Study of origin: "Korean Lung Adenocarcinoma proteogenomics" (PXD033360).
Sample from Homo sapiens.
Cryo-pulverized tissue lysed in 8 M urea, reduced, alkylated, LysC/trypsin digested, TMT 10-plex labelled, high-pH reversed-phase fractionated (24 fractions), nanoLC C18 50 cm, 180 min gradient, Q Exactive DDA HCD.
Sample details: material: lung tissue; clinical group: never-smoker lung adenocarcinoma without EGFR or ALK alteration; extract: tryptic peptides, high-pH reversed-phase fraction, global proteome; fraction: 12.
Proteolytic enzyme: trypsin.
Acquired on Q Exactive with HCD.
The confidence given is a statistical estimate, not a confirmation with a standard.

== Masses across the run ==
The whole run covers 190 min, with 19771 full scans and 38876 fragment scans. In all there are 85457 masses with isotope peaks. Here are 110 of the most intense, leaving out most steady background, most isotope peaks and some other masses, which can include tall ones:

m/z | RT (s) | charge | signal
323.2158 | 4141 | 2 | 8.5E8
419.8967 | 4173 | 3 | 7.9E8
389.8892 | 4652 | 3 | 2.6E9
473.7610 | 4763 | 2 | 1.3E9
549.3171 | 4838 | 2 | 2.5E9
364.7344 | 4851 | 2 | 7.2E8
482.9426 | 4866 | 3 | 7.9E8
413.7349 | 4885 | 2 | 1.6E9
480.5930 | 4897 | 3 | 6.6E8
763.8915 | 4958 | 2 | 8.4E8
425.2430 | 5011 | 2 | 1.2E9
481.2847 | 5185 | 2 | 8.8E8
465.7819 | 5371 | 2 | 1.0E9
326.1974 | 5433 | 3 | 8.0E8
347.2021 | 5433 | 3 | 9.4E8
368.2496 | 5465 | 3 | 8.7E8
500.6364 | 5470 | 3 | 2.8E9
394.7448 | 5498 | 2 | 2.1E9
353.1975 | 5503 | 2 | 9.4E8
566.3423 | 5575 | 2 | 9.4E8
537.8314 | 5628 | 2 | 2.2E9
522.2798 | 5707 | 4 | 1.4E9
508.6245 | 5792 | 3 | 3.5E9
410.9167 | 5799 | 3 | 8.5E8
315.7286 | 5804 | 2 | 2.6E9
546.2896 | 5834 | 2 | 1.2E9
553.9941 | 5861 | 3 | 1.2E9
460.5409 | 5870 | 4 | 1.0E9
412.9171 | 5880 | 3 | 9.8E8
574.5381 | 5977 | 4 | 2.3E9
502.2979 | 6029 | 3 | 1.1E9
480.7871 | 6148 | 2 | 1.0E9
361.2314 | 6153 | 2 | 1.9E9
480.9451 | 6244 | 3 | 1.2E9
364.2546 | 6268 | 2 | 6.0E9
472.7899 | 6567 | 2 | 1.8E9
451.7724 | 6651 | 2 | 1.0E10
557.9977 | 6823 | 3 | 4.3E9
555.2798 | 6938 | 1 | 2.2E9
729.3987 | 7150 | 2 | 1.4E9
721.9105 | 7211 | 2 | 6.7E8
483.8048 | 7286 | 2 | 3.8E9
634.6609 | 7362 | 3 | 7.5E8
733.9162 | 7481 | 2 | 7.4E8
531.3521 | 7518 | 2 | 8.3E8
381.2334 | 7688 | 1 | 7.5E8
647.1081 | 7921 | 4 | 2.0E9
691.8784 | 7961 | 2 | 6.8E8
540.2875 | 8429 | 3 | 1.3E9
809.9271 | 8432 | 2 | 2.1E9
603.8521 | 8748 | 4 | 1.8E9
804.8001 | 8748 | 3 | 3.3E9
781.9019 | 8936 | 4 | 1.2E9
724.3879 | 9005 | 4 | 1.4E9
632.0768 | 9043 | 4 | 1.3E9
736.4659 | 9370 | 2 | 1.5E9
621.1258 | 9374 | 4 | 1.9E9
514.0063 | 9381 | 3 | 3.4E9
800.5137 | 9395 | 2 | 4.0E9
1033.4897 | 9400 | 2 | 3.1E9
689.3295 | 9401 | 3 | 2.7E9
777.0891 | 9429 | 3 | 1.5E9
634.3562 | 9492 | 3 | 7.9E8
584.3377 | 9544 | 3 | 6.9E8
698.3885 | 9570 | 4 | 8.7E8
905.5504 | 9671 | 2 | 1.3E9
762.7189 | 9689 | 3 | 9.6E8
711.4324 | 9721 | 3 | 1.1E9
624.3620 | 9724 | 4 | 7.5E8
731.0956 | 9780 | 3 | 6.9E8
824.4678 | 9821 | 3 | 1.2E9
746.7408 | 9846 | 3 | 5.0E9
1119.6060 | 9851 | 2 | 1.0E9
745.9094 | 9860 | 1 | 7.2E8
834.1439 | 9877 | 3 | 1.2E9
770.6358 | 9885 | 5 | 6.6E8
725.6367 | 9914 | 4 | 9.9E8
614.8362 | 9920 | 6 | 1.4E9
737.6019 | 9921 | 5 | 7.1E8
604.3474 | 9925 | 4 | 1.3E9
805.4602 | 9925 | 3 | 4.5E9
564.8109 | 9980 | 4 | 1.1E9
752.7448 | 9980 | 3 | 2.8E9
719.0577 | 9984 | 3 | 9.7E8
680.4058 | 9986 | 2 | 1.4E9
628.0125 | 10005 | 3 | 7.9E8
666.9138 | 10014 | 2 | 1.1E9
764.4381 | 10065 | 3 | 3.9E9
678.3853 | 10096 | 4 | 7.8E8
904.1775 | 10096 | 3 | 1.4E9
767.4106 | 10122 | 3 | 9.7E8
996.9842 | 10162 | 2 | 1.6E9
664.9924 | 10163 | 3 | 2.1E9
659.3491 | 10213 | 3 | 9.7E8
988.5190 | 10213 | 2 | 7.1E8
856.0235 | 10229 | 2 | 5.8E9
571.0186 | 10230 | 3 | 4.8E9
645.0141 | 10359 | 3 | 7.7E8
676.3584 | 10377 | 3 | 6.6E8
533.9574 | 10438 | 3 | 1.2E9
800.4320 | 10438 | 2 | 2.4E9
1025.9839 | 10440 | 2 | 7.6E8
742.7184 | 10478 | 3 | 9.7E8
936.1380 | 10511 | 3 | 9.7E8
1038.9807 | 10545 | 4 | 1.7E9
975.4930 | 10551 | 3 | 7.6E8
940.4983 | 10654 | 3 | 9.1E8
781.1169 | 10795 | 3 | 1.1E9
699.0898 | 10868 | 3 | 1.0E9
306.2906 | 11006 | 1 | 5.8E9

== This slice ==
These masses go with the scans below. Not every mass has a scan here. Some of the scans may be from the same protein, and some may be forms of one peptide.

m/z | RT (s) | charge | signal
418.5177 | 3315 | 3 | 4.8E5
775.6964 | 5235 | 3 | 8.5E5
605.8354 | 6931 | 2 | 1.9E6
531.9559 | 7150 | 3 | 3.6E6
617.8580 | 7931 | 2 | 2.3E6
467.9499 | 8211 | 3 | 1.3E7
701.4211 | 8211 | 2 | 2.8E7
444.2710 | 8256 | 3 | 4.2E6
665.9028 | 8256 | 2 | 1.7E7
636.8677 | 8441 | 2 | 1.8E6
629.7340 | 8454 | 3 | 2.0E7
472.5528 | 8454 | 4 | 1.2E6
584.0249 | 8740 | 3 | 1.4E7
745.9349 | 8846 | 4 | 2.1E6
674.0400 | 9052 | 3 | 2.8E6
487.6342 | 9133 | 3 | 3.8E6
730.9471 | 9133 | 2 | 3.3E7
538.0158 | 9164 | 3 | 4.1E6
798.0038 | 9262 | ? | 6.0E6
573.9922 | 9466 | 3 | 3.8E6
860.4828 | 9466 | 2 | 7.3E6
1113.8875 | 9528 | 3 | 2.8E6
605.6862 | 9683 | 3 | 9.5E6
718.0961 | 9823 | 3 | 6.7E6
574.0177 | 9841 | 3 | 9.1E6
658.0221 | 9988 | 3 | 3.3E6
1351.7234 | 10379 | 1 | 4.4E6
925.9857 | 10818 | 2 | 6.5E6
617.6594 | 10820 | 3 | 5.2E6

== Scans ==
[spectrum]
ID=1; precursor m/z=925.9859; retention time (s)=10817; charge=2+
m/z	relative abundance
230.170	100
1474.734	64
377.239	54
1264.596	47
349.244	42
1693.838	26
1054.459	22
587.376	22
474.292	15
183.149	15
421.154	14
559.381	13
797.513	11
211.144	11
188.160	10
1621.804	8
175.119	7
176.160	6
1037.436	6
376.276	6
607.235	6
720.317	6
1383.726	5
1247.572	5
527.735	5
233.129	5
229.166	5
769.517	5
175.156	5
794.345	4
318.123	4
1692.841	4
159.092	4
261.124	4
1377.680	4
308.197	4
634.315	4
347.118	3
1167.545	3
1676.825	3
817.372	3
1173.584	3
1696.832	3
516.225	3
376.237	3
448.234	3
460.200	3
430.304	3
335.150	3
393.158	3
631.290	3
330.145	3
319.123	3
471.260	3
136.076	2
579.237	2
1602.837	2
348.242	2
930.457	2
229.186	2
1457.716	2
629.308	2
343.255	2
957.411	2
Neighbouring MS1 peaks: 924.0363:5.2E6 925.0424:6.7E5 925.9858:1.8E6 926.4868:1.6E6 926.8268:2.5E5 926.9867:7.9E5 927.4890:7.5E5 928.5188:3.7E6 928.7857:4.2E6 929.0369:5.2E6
Proposed sequence: [TMT6plex]-FPIPLPYC[Carbamidomethyl]WLC[Carbamidomethyl]R
Match confidence: high, 99%
Protein: Pulmonary surfactant-associated protein B (SFTPB, P07988)
Ion assignments: 175.12 -> y1, 335.15 -> y2, 448.23 -> y3, 634.32 -> y4, 794.35 -> y5, 957.41 -> y6, 1054.46 -> y7, 527.74 -> y7++, 1167.55 -> y8, 1264.60 -> y9, 1377.68 -> y10, 1474.73 -> y11, 377.24 -> b1, 474.29 -> b2, 587.38 -> b3, 797.51 -> b5, 318.12 -> y2-NH3, 1037.44 -> y7-NH3, 1247.57 -> y9-NH3, 1457.72 -> y11-NH3, 349.24 -> a1, 559.38 -> a3, 769.52 -> a5, 183.15 -> internal PI-CO, 211.14 -> internal PI, 233.13 -> internal PY-CO, 261.12 -> internal PY, 308.20 -> internal PIP, 319.12 -> internal C[Carbamidomethyl]W-CO, 347.12 -> internal C[Carbamidomethyl]W, 421.15 -> internal PYC[Carbamidomethyl], 460.20 -> internal C[Carbamidomethyl]WL, 471.26 -> internal PLPY, 607.24 -> internal PYC[Carbamidomethyl]W, 631.29 -> internal PLPYC[Carbamidomethyl], 720.32 -> internal PYC[Carbamidomethyl]WL, 817.37 -> internal PLPYC[Carbamidomethyl]W, 136.08 -> Imm-Y, 159.09 -> Imm-W, 230.17 -> intact tag

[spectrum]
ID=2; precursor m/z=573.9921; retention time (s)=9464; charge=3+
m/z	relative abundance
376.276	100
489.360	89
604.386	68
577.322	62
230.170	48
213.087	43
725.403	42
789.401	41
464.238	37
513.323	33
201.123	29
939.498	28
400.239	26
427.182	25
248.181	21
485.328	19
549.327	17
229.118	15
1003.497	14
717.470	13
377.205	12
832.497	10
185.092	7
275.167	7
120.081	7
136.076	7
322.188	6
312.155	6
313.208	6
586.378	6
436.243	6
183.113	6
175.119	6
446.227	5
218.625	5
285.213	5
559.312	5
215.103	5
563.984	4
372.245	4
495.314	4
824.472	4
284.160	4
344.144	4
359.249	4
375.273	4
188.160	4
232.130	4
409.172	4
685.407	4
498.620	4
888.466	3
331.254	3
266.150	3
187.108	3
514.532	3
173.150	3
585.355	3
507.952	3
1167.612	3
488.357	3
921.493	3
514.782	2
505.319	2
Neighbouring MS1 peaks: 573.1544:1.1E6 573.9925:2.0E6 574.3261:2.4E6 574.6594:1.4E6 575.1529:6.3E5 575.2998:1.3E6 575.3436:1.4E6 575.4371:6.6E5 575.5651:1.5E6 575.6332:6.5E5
Proposed sequence: [TMT6plex]-M[Oxidation]SLPDVDLDLK[TMT6plex]
Match confidence: high, 99%
Protein: Neuroblast differentiation-associated protein AHNAK (AHNAK, Q09666)
Ion assignments: 376.28 -> y1, 489.36 -> y2, 604.39 -> y3, 717.47 -> y4, 832.50 -> y5, 377.21 -> b1, 464.24 -> b2, 577.32 -> b3, 789.40 -> b5, 888.47 -> b6, 1003.50 -> b7, 359.25 -> y1-NH3, 586.38 -> y3-H2O, 400.24 -> b2-CH4SO, 446.23 -> b2-H2O, 513.32 -> b3-CH4SO, 559.31 -> b3-H2O, 725.40 -> b5-CH4SO, 824.47 -> b6-CH4SO, 939.50 -> b7-CH4SO, 1167.61 -> b9-CH4SO, 436.24 -> a2, 549.33 -> a3, 183.11 -> internal SL-H2O, 185.09 -> internal PD-CO, 187.11 -> internal DV-CO, 201.12 -> internal SL, 213.09 -> internal PD, 215.10 -> internal DV, 229.12 -> internal DL, 312.16 -> internal PDV, 344.14 -> internal DLD, 427.18 -> internal PDVD, 230.17 -> intact tag

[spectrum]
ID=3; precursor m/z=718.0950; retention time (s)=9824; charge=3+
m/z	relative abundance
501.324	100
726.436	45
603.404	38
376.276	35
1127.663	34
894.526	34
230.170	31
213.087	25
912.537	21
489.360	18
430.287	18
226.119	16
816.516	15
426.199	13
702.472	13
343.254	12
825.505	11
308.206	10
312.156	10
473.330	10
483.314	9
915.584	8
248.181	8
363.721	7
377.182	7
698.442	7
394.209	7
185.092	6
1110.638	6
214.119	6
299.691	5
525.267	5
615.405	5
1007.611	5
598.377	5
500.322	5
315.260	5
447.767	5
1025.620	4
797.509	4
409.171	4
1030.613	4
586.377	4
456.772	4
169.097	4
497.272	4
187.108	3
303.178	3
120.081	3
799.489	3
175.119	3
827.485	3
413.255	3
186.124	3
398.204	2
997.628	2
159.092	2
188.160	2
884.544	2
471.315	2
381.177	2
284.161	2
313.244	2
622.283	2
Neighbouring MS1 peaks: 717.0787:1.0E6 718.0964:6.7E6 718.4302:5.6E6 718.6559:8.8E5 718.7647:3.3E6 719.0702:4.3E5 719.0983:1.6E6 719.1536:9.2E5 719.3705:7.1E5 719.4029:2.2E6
Proposed sequence: [TMT6plex]-ISAPQVSIPDVNVNLK[TMT6plex]
Match confidence: high, 99%
Protein: Neuroblast differentiation-associated protein AHNAK (AHNAK, Q09666)
Ion assignments: 376.28 -> y1, 489.36 -> y2, 603.40 -> y3, 702.47 -> y4, 816.52 -> y5, 915.58 -> y6, 1030.61 -> y7, 1127.66 -> y8, 343.25 -> b1, 430.29 -> b2, 501.32 -> b3, 598.38 -> b4, 726.44 -> b5, 825.51 -> b6, 912.54 -> b7, 1025.62 -> b8, 586.38 -> y3-NH3, 799.49 -> y5-NH3, 1110.64 -> y8-NH3, 483.31 -> b3-H2O, 894.53 -> b7-H2O, 1007.61 -> b8-H2O, 315.26 -> a1, 473.33 -> a3, 698.44 -> a5, 797.51 -> a6, 884.54 -> a7, 997.63 -> a8, 169.10 -> internal AP, 185.09 -> internal PD-CO, 186.12 -> internal VN-CO, 187.11 -> internal VS, 213.09 -> internal PD, 214.12 -> internal VN, 226.12 -> internal PQ, 312.16 -> internal PDV, 426.20 -> internal PDVN, 525.27 -> internal PDVNV, 230.17 -> intact tag

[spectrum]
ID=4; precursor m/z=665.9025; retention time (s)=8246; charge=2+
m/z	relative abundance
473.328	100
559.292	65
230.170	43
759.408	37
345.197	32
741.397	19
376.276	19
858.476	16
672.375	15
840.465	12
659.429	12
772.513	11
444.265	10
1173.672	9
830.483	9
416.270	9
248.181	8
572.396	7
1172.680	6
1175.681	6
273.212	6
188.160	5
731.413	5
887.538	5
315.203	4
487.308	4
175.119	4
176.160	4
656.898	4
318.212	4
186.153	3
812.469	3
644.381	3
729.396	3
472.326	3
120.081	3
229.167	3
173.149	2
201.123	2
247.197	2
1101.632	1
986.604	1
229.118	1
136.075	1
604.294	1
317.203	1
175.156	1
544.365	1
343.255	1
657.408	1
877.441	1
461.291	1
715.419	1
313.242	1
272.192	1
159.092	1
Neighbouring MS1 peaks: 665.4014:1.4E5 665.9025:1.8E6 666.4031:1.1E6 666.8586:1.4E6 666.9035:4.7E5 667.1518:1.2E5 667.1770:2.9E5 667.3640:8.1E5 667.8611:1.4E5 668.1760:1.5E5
Proposed sequence: [TMT6plex]-DVDISVPK[TMT6plex]
Match confidence: high, 99%
Protein: Neuroblast differentiation-associated protein AHNAK (AHNAK, Q09666)
Ion assignments: 376.28 -> y1, 473.33 -> y2, 572.40 -> y3, 659.43 -> y4, 772.51 -> y5, 887.54 -> y6, 986.60 -> y7, 345.20 -> b1, 444.27 -> b2, 559.29 -> b3, 672.38 -> b4, 759.41 -> b5, 858.48 -> b6, 741.40 -> b5-H2O, 840.47 -> b6-H2O, 317.20 -> a1, 416.27 -> a2, 644.38 -> a4, 731.41 -> a5, 830.48 -> a6, 656.90 -> precursor-H2O++, 201.12 -> internal IS, 229.12 -> internal DI, 230.17 -> intact tag

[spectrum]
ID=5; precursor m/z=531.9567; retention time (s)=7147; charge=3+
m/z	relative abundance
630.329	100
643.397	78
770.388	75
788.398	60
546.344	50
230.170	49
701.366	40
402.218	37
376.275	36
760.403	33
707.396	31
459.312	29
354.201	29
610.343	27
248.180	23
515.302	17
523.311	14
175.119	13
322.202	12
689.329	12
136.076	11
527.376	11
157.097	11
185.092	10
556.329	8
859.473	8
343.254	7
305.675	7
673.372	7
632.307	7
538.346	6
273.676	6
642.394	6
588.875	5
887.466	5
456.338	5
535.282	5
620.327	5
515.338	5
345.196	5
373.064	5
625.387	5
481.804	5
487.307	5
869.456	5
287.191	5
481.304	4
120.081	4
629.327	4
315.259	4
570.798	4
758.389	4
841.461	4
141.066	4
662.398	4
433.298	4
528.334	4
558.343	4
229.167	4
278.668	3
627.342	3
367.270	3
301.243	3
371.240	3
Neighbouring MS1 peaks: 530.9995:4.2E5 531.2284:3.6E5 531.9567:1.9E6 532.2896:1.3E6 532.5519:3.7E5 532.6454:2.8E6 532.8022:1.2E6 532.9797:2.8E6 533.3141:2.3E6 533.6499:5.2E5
Proposed sequence: [TMT6plex]-GDLDASVPSM[Oxidation]K[TMT6plex]
Match confidence: high, 99%
Protein: Neuroblast differentiation-associated protein AHNAK (AHNAK, Q09666)
Ion assignments: 376.28 -> y1, 523.31 -> y2, 610.34 -> y3, 305.68 -> y3++, 707.40 -> y4, 354.20 -> y4++, 287.19 -> b1, 402.22 -> b2, 515.30 -> b3, 630.33 -> b4, 701.37 -> b5, 788.40 -> b6, 887.47 -> b7, 459.31 -> y2-CH4SO, 546.34 -> y3-CH4SO, 273.68 -> y3-CH4SO++, 643.40 -> y4-CH4SO, 322.20 -> y4-CH4SO++, 345.20 -> y4-H2O++, 770.39 -> b6-H2O, 869.46 -> b7-H2O, 487.31 -> a3, 673.37 -> a5, 760.40 -> a6, 859.47 -> a7, 157.10 -> internal PS-CO, 185.09 -> internal PS, 230.17 -> intact tag

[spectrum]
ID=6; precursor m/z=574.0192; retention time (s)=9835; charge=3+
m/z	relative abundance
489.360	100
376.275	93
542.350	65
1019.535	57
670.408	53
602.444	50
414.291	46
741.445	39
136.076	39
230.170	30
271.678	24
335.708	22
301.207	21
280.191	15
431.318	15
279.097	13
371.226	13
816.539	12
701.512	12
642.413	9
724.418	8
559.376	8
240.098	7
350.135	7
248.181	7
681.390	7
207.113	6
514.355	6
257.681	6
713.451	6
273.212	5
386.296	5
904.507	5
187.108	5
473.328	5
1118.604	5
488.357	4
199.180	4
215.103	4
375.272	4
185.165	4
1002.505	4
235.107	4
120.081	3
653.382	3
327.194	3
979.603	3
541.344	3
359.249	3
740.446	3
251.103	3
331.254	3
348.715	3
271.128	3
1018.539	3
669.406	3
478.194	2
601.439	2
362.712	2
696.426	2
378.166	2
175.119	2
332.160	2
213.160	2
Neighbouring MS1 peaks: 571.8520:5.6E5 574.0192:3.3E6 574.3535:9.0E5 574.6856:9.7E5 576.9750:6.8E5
Proposed sequence: [TMT6plex]-ALQQAYDVLIK[TMT6plex]
Match confidence: high, 99%
Protein: DENN domain-containing protein 4C (DENND4C, Q5VZ89)
Ion assignments: 376.28 -> y1, 489.36 -> y2, 602.44 -> y3, 701.51 -> y4, 816.54 -> y5, 979.60 -> y6, 301.21 -> b1, 414.29 -> b2, 542.35 -> b3, 670.41 -> b4, 741.45 -> b5, 904.51 -> b6, 1019.54 -> b7, 1118.60 -> b8, 359.25 -> y1-NH3, 653.38 -> b4-NH3, 724.42 -> b5-NH3, 1002.51 -> b7-NH3, 273.21 -> a1, 386.30 -> a2, 514.36 -> a3, 642.41 -> a4, 713.45 -> a5, 185.17 -> internal VL-CO, 187.11 -> internal DV-CO, 207.11 -> internal AY-CO, 213.16 -> internal VL, 215.10 -> internal DV, 235.11 -> internal AY, 251.10 -> internal YD-CO, 279.10 -> internal YD, 350.14 -> internal AYD, 378.17 -> internal YDV, 478.19 -> internal QAYD, 136.08 -> Imm-Y, 230.17 -> intact tag

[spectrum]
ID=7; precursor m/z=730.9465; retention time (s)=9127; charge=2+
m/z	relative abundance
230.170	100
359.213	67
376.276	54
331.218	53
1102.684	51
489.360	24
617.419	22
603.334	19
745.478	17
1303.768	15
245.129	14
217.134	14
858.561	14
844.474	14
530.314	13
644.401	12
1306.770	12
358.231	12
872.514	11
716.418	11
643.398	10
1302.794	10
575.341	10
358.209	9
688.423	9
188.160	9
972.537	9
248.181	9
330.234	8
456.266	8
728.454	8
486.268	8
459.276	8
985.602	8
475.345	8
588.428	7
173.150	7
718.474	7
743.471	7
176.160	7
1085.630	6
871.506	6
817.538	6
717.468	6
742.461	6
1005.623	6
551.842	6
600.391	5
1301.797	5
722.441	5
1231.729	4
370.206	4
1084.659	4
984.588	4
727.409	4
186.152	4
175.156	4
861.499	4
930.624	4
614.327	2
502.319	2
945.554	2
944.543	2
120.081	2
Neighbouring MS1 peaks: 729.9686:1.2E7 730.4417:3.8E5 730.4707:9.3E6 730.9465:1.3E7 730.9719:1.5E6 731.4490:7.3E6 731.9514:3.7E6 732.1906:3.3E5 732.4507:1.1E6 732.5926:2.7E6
Proposed sequence: [TMT6plex]-EPFLQQLK[TMT6plex]
Match confidence: high, 99%
Protein: Eukaryotic translation initiation factor 3 subunit L (EIF3L, Q9Y262)
Ion assignments: 376.28 -> y1, 489.36 -> y2, 617.42 -> y3, 745.48 -> y4, 858.56 -> y5, 1005.62 -> y6, 1102.68 -> y7, 551.84 -> y7++, 359.21 -> b1, 456.27 -> b2, 603.33 -> b3, 716.42 -> b4, 844.47 -> b5, 972.54 -> b6, 1085.63 -> b7, 600.39 -> y3-NH3, 728.45 -> y4-NH3, 331.22 -> a1, 575.34 -> a3, 688.42 -> a4, 944.54 -> a6, 722.44 -> precursor-NH3++, 217.13 -> internal PF-CO, 245.13 -> internal PF, 370.21 -> internal LQQ, 486.27 -> internal PFLQ, 614.33 -> internal PFLQQ, 727.41 -> internal PFLQQL, 120.08 -> Imm-F, 230.17 -> intact tag, 945.55 -> a6 isotope

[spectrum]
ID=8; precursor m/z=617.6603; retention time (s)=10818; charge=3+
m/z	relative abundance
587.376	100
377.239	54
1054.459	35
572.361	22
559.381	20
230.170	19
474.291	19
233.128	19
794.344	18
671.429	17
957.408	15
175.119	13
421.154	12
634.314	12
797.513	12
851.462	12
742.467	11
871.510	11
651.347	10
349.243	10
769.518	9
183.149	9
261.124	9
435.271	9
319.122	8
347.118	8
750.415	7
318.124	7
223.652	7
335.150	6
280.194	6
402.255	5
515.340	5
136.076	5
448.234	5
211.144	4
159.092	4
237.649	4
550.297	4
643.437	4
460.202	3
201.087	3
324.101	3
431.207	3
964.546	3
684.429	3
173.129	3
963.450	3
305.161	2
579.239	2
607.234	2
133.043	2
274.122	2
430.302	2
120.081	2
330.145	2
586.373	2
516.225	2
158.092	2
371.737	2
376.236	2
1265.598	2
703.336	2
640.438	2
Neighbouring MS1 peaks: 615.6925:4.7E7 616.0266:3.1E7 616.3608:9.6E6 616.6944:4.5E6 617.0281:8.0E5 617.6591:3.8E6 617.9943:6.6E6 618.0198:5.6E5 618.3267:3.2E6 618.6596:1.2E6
The same neutral mass as scan 1, in a different charge state and at about the same time. The peaks in common include that scan's b5, y1, y2, y3, y4, y5, y6 and y7.
Proposed sequence: [TMT6plex]-FPIPLPYC[Carbamidomethyl]WLC[Carbamidomethyl]R
Match confidence: high, 99%
Protein: Pulmonary surfactant-associated protein B (SFTPB, P07988)
Ion assignments: 175.12 -> y1, 335.15 -> y2, 448.23 -> y3, 634.31 -> y4, 794.34 -> y5, 957.41 -> y6, 1054.46 -> y7, 377.24 -> b1, 474.29 -> b2, 587.38 -> b3, 684.43 -> b4, 797.51 -> b5, 158.09 -> y1-NH3, 318.12 -> y2-NH3, 431.21 -> y3-NH3, 349.24 -> a1, 559.38 -> a3, 769.52 -> a5, 183.15 -> internal PI-CO, 211.14 -> internal PI, 233.13 -> internal PY-CO, 261.12 -> internal PY, 274.12 -> internal LC[Carbamidomethyl], 319.12 -> internal C[Carbamidomethyl]W-CO, 324.10 -> internal YC[Carbamidomethyl], 347.12 -> internal C[Carbamidomethyl]W, 421.15 -> internal PYC[Carbamidomethyl], 460.20 -> internal C[Carbamidomethyl]WL, 607.23 -> internal PYC[Carbamidomethyl]W, 120.08 -> Imm-F, 133.04 -> Imm-C(cam), 136.08 -> Imm-Y, 159.09 -> Imm-W, 230.17 -> intact tag

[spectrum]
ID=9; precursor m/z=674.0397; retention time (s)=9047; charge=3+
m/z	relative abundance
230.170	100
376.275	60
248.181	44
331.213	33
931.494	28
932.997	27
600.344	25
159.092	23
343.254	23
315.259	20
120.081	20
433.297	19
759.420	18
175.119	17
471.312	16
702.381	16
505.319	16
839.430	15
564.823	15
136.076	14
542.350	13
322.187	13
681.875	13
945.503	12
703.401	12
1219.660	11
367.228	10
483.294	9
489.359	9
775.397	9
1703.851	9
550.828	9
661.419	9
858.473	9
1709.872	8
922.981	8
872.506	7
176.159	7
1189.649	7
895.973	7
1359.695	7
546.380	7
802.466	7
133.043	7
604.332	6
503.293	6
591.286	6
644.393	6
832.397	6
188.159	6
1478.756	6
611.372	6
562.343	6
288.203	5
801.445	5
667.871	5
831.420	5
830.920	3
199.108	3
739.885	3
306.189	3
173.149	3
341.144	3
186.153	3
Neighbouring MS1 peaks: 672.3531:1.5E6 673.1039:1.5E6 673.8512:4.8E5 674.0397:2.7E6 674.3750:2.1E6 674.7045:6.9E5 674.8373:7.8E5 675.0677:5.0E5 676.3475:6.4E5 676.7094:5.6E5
Proposed sequence: [TMT6plex]-LQAC[Carbamidomethyl]VGSWLDREK[TMT6plex]
Match confidence: high, 99%
Protein: Pulmonary surfactant-associated protein B (SFTPB, P07988)
Ion assignments: 376.28 -> y1, 505.32 -> y2, 661.42 -> y3, 331.21 -> y3++, 1219.66 -> y8, 1478.76 -> y10, 739.89 -> y10++, 775.40 -> y11++, 839.43 -> y12++, 343.25 -> b1, 471.31 -> b2, 542.35 -> b3, 702.38 -> b4, 801.45 -> b5, 858.47 -> b6, 945.50 -> b7, 1359.70 -> b10, 644.39 -> y3-NH3, 759.42 -> y4-NH3, 872.51 -> y5-NH3, 830.92 -> y12-NH3++, 315.26 -> a1, 133.04 -> Imm-C(cam), 159.09 -> Imm-W, 230.17 -> intact tag, 831.42 -> y12-NH3++ isotope

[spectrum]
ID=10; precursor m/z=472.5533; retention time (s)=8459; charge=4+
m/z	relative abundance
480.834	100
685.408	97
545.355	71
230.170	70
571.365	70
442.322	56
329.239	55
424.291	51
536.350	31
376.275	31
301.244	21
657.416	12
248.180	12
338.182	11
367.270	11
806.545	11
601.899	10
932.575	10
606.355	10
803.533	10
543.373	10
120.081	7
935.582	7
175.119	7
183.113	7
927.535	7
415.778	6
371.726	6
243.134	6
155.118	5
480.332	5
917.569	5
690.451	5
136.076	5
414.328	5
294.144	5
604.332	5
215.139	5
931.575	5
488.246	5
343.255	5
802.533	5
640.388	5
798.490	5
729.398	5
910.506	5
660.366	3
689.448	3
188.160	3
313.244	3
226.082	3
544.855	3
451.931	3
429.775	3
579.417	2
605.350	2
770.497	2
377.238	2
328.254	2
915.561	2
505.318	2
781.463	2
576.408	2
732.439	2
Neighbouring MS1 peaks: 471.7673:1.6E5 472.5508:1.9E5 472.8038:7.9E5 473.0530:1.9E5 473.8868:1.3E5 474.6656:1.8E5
Proposed sequence: [TMT6plex]-VLENIELNK[TMT6plex]K[TMT6plex]
Match confidence: high, 99%
Protein: Eukaryotic translation initiation factor 3 subunit L (EIF3L, Q9Y262)
Ion assignments: 376.28 -> y1, 367.27 -> y2++, 424.29 -> y3++, 480.83 -> y4++, 545.36 -> y5++, 601.90 -> y6++, 329.24 -> b1, 442.32 -> b2, 571.37 -> b3, 685.41 -> b4, 798.49 -> b5, 927.54 -> b6, 415.78 -> y3-NH3++, 536.35 -> y5-H2O++, 781.46 -> b5-NH3, 910.51 -> b6-NH3, 301.24 -> a1, 414.33 -> a2, 543.37 -> a3, 657.42 -> a4, 770.50 -> a5, 215.14 -> internal LE-CO, 243.13 -> internal LE, 230.17 -> intact tag

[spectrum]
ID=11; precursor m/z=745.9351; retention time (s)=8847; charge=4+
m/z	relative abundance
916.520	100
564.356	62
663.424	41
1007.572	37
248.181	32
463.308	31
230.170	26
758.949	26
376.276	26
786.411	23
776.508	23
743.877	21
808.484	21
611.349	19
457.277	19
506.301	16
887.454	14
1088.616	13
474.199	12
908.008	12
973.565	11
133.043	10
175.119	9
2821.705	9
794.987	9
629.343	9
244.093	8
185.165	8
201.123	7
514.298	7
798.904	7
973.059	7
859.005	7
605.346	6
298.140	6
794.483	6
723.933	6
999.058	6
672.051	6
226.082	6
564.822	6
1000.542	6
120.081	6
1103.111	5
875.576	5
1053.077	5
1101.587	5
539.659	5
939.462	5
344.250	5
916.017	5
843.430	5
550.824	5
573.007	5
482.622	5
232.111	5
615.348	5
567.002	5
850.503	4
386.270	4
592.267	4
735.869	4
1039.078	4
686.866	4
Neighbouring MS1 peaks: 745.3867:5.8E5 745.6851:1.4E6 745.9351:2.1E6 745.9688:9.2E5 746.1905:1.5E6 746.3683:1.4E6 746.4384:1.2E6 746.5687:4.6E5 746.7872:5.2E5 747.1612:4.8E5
Proposed sequence: [TMT6plex]-RAPPVRPQNSLAVTDIC[Carbamidomethyl]VIVTSK[TMT6plex] picked at isotope +1
Match confidence: high, 99%
Protein: DENN domain-containing protein 4C (DENND4C, Q5VZ89)
Ion assignments: 376.28 -> y1, 463.31 -> y2, 564.36 -> y3, 663.42 -> y4, 776.51 -> y5, 875.58 -> y6, 386.27 -> b1, 482.62 -> b11+++, 758.95 -> b12++, 506.30 -> b12+++, 808.48 -> b13++, 859.01 -> b14++, 573.01 -> b14+++, 916.52 -> b15++, 611.35 -> b15+++, 973.06 -> b16++, 1053.08 -> b17++, 916.02 -> y15-H2O++, 908.01 -> b15-NH3++, 201.12 -> internal SL, 133.04 -> Imm-C(cam), 230.17 -> intact tag, 973.57 -> b16++ isotope

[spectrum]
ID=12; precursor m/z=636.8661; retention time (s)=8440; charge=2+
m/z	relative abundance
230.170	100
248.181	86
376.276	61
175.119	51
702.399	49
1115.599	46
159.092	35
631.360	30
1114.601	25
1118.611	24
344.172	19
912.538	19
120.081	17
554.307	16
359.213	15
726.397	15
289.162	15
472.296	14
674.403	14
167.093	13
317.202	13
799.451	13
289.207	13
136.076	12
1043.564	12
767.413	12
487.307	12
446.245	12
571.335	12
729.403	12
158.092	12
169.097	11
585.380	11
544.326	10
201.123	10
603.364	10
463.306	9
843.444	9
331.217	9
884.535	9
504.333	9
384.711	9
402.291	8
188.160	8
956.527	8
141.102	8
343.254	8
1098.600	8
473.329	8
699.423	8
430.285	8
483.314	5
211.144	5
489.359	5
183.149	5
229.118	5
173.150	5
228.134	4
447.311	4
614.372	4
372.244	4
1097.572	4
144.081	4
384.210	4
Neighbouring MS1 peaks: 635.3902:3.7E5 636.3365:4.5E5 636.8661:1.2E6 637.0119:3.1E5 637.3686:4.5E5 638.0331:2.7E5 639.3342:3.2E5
Proposed sequence: [TMT6plex]-SLNSAPLWR
Match confidence: high, 99%
Protein: Zinc finger ZZ-type and EF-hand domain-containing protein 1 (ZZEF1, O43149)
Ion assignments: 175.12 -> y1, 571.34 -> y4, 729.40 -> y6, 843.44 -> y7, 956.53 -> y8, 317.20 -> b1, 430.29 -> b2, 544.33 -> b3, 631.36 -> b4, 702.40 -> b5, 799.45 -> b6, 912.54 -> b7, 1098.60 -> b8, 158.09 -> y1-NH3, 344.17 -> y2-NH3, 554.31 -> y4-NH3, 289.21 -> a1, 402.29 -> a2, 603.36 -> a4, 674.40 -> a5, 884.54 -> a7, 159.09 -> Imm-W, 230.17 -> intact tag

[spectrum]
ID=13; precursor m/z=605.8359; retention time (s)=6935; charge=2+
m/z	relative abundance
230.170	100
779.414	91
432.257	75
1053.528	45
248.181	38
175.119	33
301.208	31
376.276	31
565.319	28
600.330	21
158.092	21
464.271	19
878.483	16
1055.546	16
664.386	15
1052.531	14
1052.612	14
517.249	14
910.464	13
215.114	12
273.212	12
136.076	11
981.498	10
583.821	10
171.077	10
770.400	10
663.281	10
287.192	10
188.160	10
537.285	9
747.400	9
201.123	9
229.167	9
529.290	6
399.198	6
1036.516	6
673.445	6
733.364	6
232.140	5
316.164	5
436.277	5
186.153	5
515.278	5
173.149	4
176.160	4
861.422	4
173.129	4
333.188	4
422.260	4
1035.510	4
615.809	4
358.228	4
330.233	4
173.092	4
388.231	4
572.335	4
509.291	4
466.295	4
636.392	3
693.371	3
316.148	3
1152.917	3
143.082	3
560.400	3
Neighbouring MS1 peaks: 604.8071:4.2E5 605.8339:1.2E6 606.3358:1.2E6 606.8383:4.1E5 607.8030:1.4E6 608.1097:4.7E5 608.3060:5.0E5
Proposed sequence: [TMT6plex]-AYTVDVTGR
Match confidence: high, 99%
Protein: Neuroblast differentiation-associated protein AHNAK (AHNAK, Q09666)
Ion assignments: 175.12 -> y1, 232.14 -> y2, 333.19 -> y3, 432.26 -> y4, 747.40 -> y7, 910.46 -> y8, 301.21 -> b1, 464.27 -> b2, 565.32 -> b3, 664.39 -> b4, 779.41 -> b5, 878.48 -> b6, 158.09 -> y1-NH3, 215.11 -> y2-NH3, 316.16 -> y3-NH3, 273.21 -> a1, 436.28 -> a2, 636.39 -> a4, 173.13 -> internal TV-CO, 201.12 -> internal TV, 316.15 -> internal TVD, 136.08 -> Imm-Y, 230.17 -> intact tag

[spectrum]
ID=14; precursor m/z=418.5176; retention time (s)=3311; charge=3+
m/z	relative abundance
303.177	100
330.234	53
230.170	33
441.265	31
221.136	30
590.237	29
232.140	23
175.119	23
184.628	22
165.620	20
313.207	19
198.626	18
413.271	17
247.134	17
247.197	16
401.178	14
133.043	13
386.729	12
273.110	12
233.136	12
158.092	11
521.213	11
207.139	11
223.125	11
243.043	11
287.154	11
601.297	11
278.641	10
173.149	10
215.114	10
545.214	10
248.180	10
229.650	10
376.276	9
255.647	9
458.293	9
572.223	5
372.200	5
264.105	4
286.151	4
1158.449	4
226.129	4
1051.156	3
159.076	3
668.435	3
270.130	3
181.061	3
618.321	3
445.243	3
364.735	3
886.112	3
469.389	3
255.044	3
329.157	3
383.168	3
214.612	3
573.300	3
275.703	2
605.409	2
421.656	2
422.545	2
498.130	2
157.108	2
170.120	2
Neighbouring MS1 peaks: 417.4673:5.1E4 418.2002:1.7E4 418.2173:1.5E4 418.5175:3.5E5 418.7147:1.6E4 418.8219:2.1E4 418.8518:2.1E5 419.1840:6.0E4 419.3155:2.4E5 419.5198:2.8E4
Proposed sequence: none found

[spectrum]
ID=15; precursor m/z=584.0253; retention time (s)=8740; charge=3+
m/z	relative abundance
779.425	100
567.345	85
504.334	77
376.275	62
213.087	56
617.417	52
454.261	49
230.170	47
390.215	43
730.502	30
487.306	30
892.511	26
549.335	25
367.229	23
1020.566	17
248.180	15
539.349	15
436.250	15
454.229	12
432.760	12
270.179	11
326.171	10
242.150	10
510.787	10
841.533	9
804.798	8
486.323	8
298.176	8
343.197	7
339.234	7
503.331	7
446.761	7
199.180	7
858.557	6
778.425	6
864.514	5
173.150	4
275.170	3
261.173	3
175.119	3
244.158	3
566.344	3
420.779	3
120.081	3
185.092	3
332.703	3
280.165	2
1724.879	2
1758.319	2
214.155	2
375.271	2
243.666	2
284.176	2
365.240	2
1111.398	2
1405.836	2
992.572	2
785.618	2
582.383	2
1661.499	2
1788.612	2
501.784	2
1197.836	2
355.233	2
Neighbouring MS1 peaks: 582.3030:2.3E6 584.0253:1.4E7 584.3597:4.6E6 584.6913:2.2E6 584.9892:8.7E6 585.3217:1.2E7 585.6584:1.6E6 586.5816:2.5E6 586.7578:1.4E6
Proposed sequence: [TMT6plex]-HSLPDIQLLQK[TMT6plex]
Match confidence: high, 99%
Protein: Multimerin-1 (MMRN1, Q13201)
Ion assignments: 376.28 -> y1, 504.33 -> y2, 617.42 -> y3, 730.50 -> y4, 858.56 -> y5, 486.32 -> y6++, 367.23 -> b1, 454.26 -> b2, 567.35 -> b3, 284.18 -> b3++, 332.70 -> b4++, 779.43 -> b5, 390.22 -> b5++, 892.51 -> b6, 446.76 -> b6++, 1020.57 -> b7, 510.79 -> b7++, 487.31 -> y2-NH3, 244.16 -> y2-NH3++, 841.53 -> y5-NH3, 436.25 -> b2-H2O, 549.34 -> b3-H2O, 275.17 -> b3-H2O++, 501.78 -> b7-H2O++, 339.23 -> a1, 539.35 -> a3, 864.51 -> a6, 992.57 -> a7, 185.09 -> internal PD-CO, 213.09 -> internal PD, 214.16 -> internal IQ-CO, 242.15 -> internal IQ, 280.17 -> internal SLP-H2O, 298.18 -> internal SLP, 326.17 -> internal LPD, 355.23 -> internal IQL, 454.23 -> internal PDIQ, 230.17 -> intact tag

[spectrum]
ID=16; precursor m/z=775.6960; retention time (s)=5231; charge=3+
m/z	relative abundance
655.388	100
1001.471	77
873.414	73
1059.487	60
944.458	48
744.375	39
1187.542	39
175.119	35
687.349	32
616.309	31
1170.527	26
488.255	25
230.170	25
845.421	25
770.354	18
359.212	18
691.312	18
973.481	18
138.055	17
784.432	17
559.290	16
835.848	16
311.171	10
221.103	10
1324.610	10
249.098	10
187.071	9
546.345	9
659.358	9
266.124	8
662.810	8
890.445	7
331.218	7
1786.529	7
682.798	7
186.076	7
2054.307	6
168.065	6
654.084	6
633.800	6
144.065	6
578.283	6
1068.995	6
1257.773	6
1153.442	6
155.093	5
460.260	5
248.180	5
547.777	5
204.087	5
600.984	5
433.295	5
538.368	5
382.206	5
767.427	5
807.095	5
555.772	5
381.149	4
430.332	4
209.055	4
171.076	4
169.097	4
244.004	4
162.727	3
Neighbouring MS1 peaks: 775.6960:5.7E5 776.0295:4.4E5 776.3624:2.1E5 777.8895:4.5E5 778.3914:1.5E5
Proposed sequence: [TMT6plex]-EEAGAGEQHQDC[Carbamidomethyl]EPAAAAVR
Match confidence: high, 99%
Protein: Ubinuclein-1 (UBN1, Q9NPG3)
Ion assignments: 175.12 -> y1, 655.39 -> y7, 784.43 -> y8, 944.46 -> y9, 1059.49 -> y10, 1187.54 -> y11, 1324.61 -> y12, 662.81 -> y12++, 359.21 -> b1, 488.26 -> b2, 559.29 -> b3, 616.31 -> b4, 687.35 -> b5, 744.38 -> b6, 873.41 -> b7, 1001.47 -> b8, 633.80 -> b10++, 691.31 -> b11++, 835.85 -> b13++, 1170.53 -> y11-NH3, 682.80 -> b11-NH3++, 331.22 -> a1, 460.26 -> a2, 659.36 -> a5, 845.42 -> a7, 973.48 -> a8, 169.10 -> internal PA, 187.07 -> internal GE, 266.12 -> internal QH, 311.17 -> internal PAAA, 381.15 -> internal HQD, 382.21 -> internal PAAAA, 230.17 -> intact tag

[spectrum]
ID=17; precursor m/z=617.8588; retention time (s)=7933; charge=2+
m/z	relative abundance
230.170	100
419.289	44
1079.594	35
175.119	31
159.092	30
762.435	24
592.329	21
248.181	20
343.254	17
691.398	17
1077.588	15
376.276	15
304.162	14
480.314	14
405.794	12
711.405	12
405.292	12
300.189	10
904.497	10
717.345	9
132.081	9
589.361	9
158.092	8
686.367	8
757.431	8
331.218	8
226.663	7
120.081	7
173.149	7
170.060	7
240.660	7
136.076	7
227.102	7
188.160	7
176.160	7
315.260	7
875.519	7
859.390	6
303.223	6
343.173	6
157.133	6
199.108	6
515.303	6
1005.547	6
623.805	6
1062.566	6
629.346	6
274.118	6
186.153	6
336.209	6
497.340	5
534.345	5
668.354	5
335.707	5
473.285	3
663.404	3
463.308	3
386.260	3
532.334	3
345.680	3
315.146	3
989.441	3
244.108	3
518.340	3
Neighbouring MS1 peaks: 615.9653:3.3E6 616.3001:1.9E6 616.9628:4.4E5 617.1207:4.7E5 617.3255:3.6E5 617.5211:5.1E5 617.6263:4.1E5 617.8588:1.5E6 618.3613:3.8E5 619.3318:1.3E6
Proposed sequence: [TMT6plex]-TFNVALNAR
Match confidence: high, 99%
Protein: Latent-transforming growth factor beta-binding protein 1 (LTBP1, Q14766)
Ion assignments: 175.12 -> y1, 473.29 -> y4, 757.43 -> y7, 904.50 -> y8, 331.22 -> b1, 592.33 -> b3, 691.40 -> b4, 762.44 -> b5, 875.52 -> b6, 158.09 -> y1-NH3, 343.17 -> y3-NH3, 303.22 -> a1, 663.40 -> a4, 120.08 -> Imm-F, 230.17 -> intact tag

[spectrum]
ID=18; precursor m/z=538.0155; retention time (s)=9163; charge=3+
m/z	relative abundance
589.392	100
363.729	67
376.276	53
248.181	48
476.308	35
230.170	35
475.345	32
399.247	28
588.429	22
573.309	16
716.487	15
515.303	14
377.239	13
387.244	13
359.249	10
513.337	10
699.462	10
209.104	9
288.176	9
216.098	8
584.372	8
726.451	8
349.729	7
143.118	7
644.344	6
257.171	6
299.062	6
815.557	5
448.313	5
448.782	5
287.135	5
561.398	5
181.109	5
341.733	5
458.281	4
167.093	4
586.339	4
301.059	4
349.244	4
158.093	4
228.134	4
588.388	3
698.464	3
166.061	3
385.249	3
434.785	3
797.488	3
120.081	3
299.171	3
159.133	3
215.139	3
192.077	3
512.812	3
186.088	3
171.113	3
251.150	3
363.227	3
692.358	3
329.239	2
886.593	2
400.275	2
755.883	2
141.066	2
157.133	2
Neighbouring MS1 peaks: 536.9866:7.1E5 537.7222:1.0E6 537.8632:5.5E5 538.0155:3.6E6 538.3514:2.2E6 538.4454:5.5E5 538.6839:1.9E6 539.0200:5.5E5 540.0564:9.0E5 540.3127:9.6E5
Proposed sequence: [TMT6plex]-FVLHAVQLVK[TMT6plex]
Match confidence: high, 99%
Protein: Tripeptidyl-peptidase 2 (TPP2, P29144)
Ion assignments: 376.28 -> y1, 475.35 -> y2, 588.43 -> y3, 716.49 -> y4, 815.56 -> y5, 886.59 -> y6, 377.24 -> b1, 476.31 -> b2, 589.39 -> b3, 726.45 -> b4, 363.73 -> b4++, 797.49 -> b5, 399.25 -> b5++, 448.78 -> b6++, 512.81 -> b7++, 359.25 -> y1-NH3, 699.46 -> y4-NH3, 349.24 -> a1, 448.31 -> a2, 561.40 -> a3, 143.12 -> internal AV-CO, 171.11 -> internal AV, 181.11 -> internal HA-CO, 209.10 -> internal HA, 228.13 -> internal VQ, 251.15 -> internal LH, 299.17 -> internal AVQ, 120.08 -> Imm-F, 230.17 -> intact tag

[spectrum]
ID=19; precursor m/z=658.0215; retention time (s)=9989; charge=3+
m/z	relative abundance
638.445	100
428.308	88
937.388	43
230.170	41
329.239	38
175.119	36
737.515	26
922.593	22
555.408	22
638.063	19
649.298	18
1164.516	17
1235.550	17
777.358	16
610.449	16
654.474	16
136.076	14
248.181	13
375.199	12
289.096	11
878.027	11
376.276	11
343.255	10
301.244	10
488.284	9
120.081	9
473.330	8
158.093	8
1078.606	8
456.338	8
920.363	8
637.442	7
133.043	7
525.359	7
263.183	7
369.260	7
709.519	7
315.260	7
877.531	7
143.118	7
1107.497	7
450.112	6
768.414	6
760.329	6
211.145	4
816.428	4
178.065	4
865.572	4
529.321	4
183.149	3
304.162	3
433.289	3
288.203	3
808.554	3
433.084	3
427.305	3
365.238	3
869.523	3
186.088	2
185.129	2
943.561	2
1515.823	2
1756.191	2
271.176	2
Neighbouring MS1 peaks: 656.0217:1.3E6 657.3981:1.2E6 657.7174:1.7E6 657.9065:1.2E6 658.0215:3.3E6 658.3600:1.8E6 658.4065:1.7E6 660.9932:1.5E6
Proposed sequence: [TMT6plex]-VVPLVAGGIC[Carbamidomethyl]Q[Deamidated]C[Carbamidomethyl]LAER
Match confidence: fairly high, 85%
Protein: Pulmonary surfactant-associated protein B (SFTPB, P07988)
Ion assignments: 175.12 -> y1, 304.16 -> y2, 375.20 -> y3, 488.28 -> y4, 777.36 -> y6, 937.39 -> y7, 1107.50 -> y9, 1164.52 -> y10, 1235.55 -> y11, 329.24 -> b1, 428.31 -> b2, 525.36 -> b3, 638.45 -> b4, 737.52 -> b5, 808.55 -> b6, 865.57 -> b7, 922.59 -> b8, 158.09 -> y1-NH3, 760.33 -> y6-NH3, 920.36 -> y7-NH3, 301.24 -> a1, 610.45 -> a4, 709.52 -> a5, 183.15 -> internal PL-CO, 185.13 -> internal LA, 186.09 -> internal AGG, 211.15 -> internal PL, 450.11 -> internal C[Carbamidomethyl]Q[Deamidated]C[Carbamidomethyl], 133.04 -> Imm-C(cam), 230.17 -> intact tag

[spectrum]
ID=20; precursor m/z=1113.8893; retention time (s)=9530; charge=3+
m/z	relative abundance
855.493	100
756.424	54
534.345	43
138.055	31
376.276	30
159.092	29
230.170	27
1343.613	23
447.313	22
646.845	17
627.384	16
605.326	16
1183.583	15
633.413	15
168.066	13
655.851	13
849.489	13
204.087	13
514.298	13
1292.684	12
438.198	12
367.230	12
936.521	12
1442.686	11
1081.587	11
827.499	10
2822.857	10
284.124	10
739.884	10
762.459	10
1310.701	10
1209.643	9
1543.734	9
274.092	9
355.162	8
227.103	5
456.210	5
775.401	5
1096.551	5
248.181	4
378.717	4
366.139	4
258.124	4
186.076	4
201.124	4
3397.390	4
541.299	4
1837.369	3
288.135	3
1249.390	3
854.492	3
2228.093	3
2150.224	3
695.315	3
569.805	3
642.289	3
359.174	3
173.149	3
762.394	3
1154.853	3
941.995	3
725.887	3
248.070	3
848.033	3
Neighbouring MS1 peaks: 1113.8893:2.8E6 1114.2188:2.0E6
Proposed sequence: [TMT6plex]-HFIEVPEGATWAEVTVC[Carbamidomethyl]SC[Carbamidomethyl]SSEVSAK[TMT6plex] picked at isotope +1
Match confidence: high, 99%
Protein: Tripeptidyl-peptidase 2 (TPP2, P29144)
Ion assignments: 376.28 -> y1, 447.31 -> y2, 534.35 -> y3, 633.41 -> y4, 762.46 -> y5, 849.49 -> y6, 936.52 -> y7, 1096.55 -> y8, 1183.58 -> y9, 1343.61 -> y10, 1442.69 -> y11, 1543.73 -> y12, 367.23 -> b1, 514.30 -> b2, 627.38 -> b3, 756.42 -> b4, 378.72 -> b4++, 855.49 -> b5, 1081.59 -> b7, 541.30 -> b7++, 569.81 -> b8++, 1209.64 -> b9, 605.33 -> b9++, 1310.70 -> b10, 655.85 -> b10++, 1292.68 -> b10-H2O, 646.85 -> b10-H2O++, 739.88 -> b11-H2O++, 775.40 -> b12-H2O++, 827.50 -> a5, 201.12 -> internal VT, 227.10 -> internal PE, 248.07 -> internal C[Carbamidomethyl]S, 258.12 -> internal WA, 284.12 -> internal PEG, 288.14 -> internal TW, 355.16 -> internal PEGA, 359.17 -> internal ATW, 456.21 -> internal PEGAT, 642.29 -> internal PEGATW, 159.09 -> Imm-W, 230.17 -> intact tag

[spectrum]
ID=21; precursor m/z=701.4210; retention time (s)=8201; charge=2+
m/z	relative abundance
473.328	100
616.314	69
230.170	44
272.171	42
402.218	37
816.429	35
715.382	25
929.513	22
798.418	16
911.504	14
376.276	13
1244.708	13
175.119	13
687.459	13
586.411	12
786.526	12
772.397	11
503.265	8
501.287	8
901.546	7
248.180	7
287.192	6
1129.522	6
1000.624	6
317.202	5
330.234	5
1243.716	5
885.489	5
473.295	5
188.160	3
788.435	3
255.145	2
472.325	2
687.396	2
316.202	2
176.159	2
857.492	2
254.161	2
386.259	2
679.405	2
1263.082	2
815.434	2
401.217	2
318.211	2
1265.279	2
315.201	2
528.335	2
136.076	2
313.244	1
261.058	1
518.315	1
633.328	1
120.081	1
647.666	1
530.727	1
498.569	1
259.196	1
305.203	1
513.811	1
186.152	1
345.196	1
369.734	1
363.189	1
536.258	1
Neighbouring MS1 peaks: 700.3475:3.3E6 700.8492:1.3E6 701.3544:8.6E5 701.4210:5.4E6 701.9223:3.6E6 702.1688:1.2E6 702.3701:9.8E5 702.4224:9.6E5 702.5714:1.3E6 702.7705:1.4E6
Proposed sequence: [TMT6plex]-GDVDVTLPK[TMT6plex]
Match confidence: high, 99%
Protein: Neuroblast differentiation-associated protein AHNAK (AHNAK, Q09666)
Ion assignments: 376.28 -> y1, 473.33 -> y2, 586.41 -> y3, 687.46 -> y4, 786.53 -> y5, 1000.62 -> y7, 287.19 -> b1, 402.22 -> b2, 501.29 -> b3, 616.31 -> b4, 715.38 -> b5, 816.43 -> b6, 929.51 -> b7, 798.42 -> b6-H2O, 911.50 -> b7-H2O, 259.20 -> a1, 473.30 -> a3, 788.44 -> a6, 230.17 -> intact tag

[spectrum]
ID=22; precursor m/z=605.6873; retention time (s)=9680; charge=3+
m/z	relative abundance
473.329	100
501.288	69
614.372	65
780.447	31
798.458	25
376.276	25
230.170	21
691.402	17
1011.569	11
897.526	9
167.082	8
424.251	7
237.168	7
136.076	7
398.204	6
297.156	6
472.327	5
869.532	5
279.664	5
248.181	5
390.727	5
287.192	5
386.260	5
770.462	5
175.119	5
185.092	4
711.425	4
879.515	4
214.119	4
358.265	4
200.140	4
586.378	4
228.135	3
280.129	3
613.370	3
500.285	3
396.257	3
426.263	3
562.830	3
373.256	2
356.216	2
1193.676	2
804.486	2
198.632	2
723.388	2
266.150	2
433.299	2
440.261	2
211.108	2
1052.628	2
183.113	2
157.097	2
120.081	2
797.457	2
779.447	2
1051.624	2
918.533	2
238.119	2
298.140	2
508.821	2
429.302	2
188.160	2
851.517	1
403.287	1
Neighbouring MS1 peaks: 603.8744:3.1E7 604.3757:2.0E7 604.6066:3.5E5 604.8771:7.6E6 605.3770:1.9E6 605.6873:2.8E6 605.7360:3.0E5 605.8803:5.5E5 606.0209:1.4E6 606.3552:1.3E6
Proposed sequence: [TMT6plex]-GVDLPSVNLSMPK[TMT6plex]
Match confidence: high, 99%
Protein: Neuroblast differentiation-associated protein AHNAK (AHNAK, Q09666)
Ion assignments: 376.28 -> y1, 473.33 -> y2, 237.17 -> y2++, 691.40 -> y4, 804.49 -> y5, 918.53 -> y6, 287.19 -> b1, 386.26 -> b2, 501.29 -> b3, 614.37 -> b4, 711.43 -> b5, 798.46 -> b6, 897.53 -> b7, 1011.57 -> b8, 780.45 -> b6-H2O, 879.52 -> b7-H2O, 1193.68 -> b10-H2O, 358.27 -> a2, 586.38 -> a4, 770.46 -> a6, 869.53 -> a7, 157.10 -> internal PS-CO, 167.08 -> internal PS-H2O, 185.09 -> internal PS, 200.14 -> internal NL-CO, 214.12 -> internal VN, 228.14 -> internal NL, 398.20 -> internal PSVN, 230.17 -> intact tag

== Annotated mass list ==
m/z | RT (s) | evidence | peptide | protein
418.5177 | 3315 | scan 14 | not assigned | -
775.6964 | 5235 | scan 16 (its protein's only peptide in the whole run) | [TMT6plex]-EEAGAGEQHQDC[Carbamidomethyl]EPAAAAVR | UBN1 (rests on one peptide)
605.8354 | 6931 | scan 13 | [TMT6plex]-AYTVDVTGR | AHNAK
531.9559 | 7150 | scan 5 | [TMT6plex]-GDLDASVPSM[Oxidation]K[TMT6plex] | AHNAK
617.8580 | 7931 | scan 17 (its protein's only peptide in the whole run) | [TMT6plex]-TFNVALNAR | LTBP1 (rests on one peptide)
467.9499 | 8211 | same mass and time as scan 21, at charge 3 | [TMT6plex]-GDVDVTLPK[TMT6plex] | AHNAK
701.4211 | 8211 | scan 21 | [TMT6plex]-GDVDVTLPK[TMT6plex] | AHNAK
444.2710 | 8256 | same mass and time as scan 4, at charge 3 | [TMT6plex]-DVDISVPK[TMT6plex] | AHNAK
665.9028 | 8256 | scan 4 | [TMT6plex]-DVDISVPK[TMT6plex] | AHNAK
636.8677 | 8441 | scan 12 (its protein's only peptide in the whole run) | [TMT6plex]-SLNSAPLWR | ZZEF1 (rests on one peptide)
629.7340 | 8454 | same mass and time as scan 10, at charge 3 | [TMT6plex]-VLENIELNK[TMT6plex]K[TMT6plex] | EIF3L
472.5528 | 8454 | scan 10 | [TMT6plex]-VLENIELNK[TMT6plex]K[TMT6plex] | EIF3L
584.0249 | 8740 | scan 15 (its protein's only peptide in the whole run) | [TMT6plex]-HSLPDIQLLQK[TMT6plex] | MMRN1 (rests on one peptide)
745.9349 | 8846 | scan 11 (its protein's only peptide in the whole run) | [TMT6plex]-RAPPVRPQNSLAVTDIC[Carbamidomethyl]VIVTSK[TMT6plex] picked at isotope +1 | DENND4C (rests on one peptide)
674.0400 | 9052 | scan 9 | [TMT6plex]-LQAC[Carbamidomethyl]VGSWLDREK[TMT6plex] | SFTPB
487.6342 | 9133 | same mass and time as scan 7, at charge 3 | [TMT6plex]-EPFLQQLK[TMT6plex] | EIF3L
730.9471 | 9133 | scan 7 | [TMT6plex]-EPFLQQLK[TMT6plex] | EIF3L
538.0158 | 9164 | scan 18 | [TMT6plex]-FVLHAVQLVK[TMT6plex] | TPP2
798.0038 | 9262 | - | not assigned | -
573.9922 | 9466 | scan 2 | [TMT6plex]-M[Oxidation]SLPDVDLDLK[TMT6plex] | AHNAK
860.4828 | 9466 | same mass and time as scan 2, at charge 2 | [TMT6plex]-M[Oxidation]SLPDVDLDLK[TMT6plex] | AHNAK
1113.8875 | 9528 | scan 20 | [TMT6plex]-HFIEVPEGATWAEVTVC[Carbamidomethyl]SC[Carbamidomethyl]SSEVSAK[TMT6plex] picked at isotope +1 | TPP2
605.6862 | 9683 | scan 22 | [TMT6plex]-GVDLPSVNLSMPK[TMT6plex] | AHNAK
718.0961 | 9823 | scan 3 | [TMT6plex]-ISAPQVSIPDVNVNLK[TMT6plex] | AHNAK
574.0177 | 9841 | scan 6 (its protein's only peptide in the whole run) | [TMT6plex]-ALQQAYDVLIK[TMT6plex] | DENND4C (rests on one peptide)
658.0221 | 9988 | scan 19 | [TMT6plex]-VVPLVAGGIC[Carbamidomethyl]Q[Deamidated]C[Carbamidomethyl]LAER | SFTPB
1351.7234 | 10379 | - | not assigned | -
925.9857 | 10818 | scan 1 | [TMT6plex]-FPIPLPYC[Carbamidomethyl]WLC[Carbamidomethyl]R | SFTPB
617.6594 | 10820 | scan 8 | [TMT6plex]-FPIPLPYC[Carbamidomethyl]WLC[Carbamidomethyl]R | SFTPB

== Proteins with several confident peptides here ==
- Scans 1, 8, 9 and 19: 3 peptides of Pulmonary surfactant-associated protein B (SFTPB, P07988). These scans cover residues 201-212, 237-252 and 322-334 of its 381 residues.
- Scans 2, 3, 4, 5, 13, 21 and 22: 7 peptides of Neuroblast differentiation-associated protein AHNAK (AHNAK, Q09666). These scans cover residues 159-167, 1067-1077, 4737-4745, 5147-5154, 5189-5204, 5284-5296 and 5313-5323 of its 5890 residues.
- Scans 6 and 11: 2 peptides of DENN domain-containing protein 4C (DENND4C, Q5VZ89). These scans cover residues 145-167 and 799-809 of its 1909 residues.
- Scans 7 and 10: 2 peptides of Eukaryotic translation initiation factor 3 subunit L (EIF3L, Q9Y262). These scans cover residues 293-302 and 438-445 of its 564 residues.
- Scans 18 and 20: 2 peptides of Tripeptidyl-peptidase 2 (TPP2, P29144). These scans cover residues 662-697 of its 1249 residues.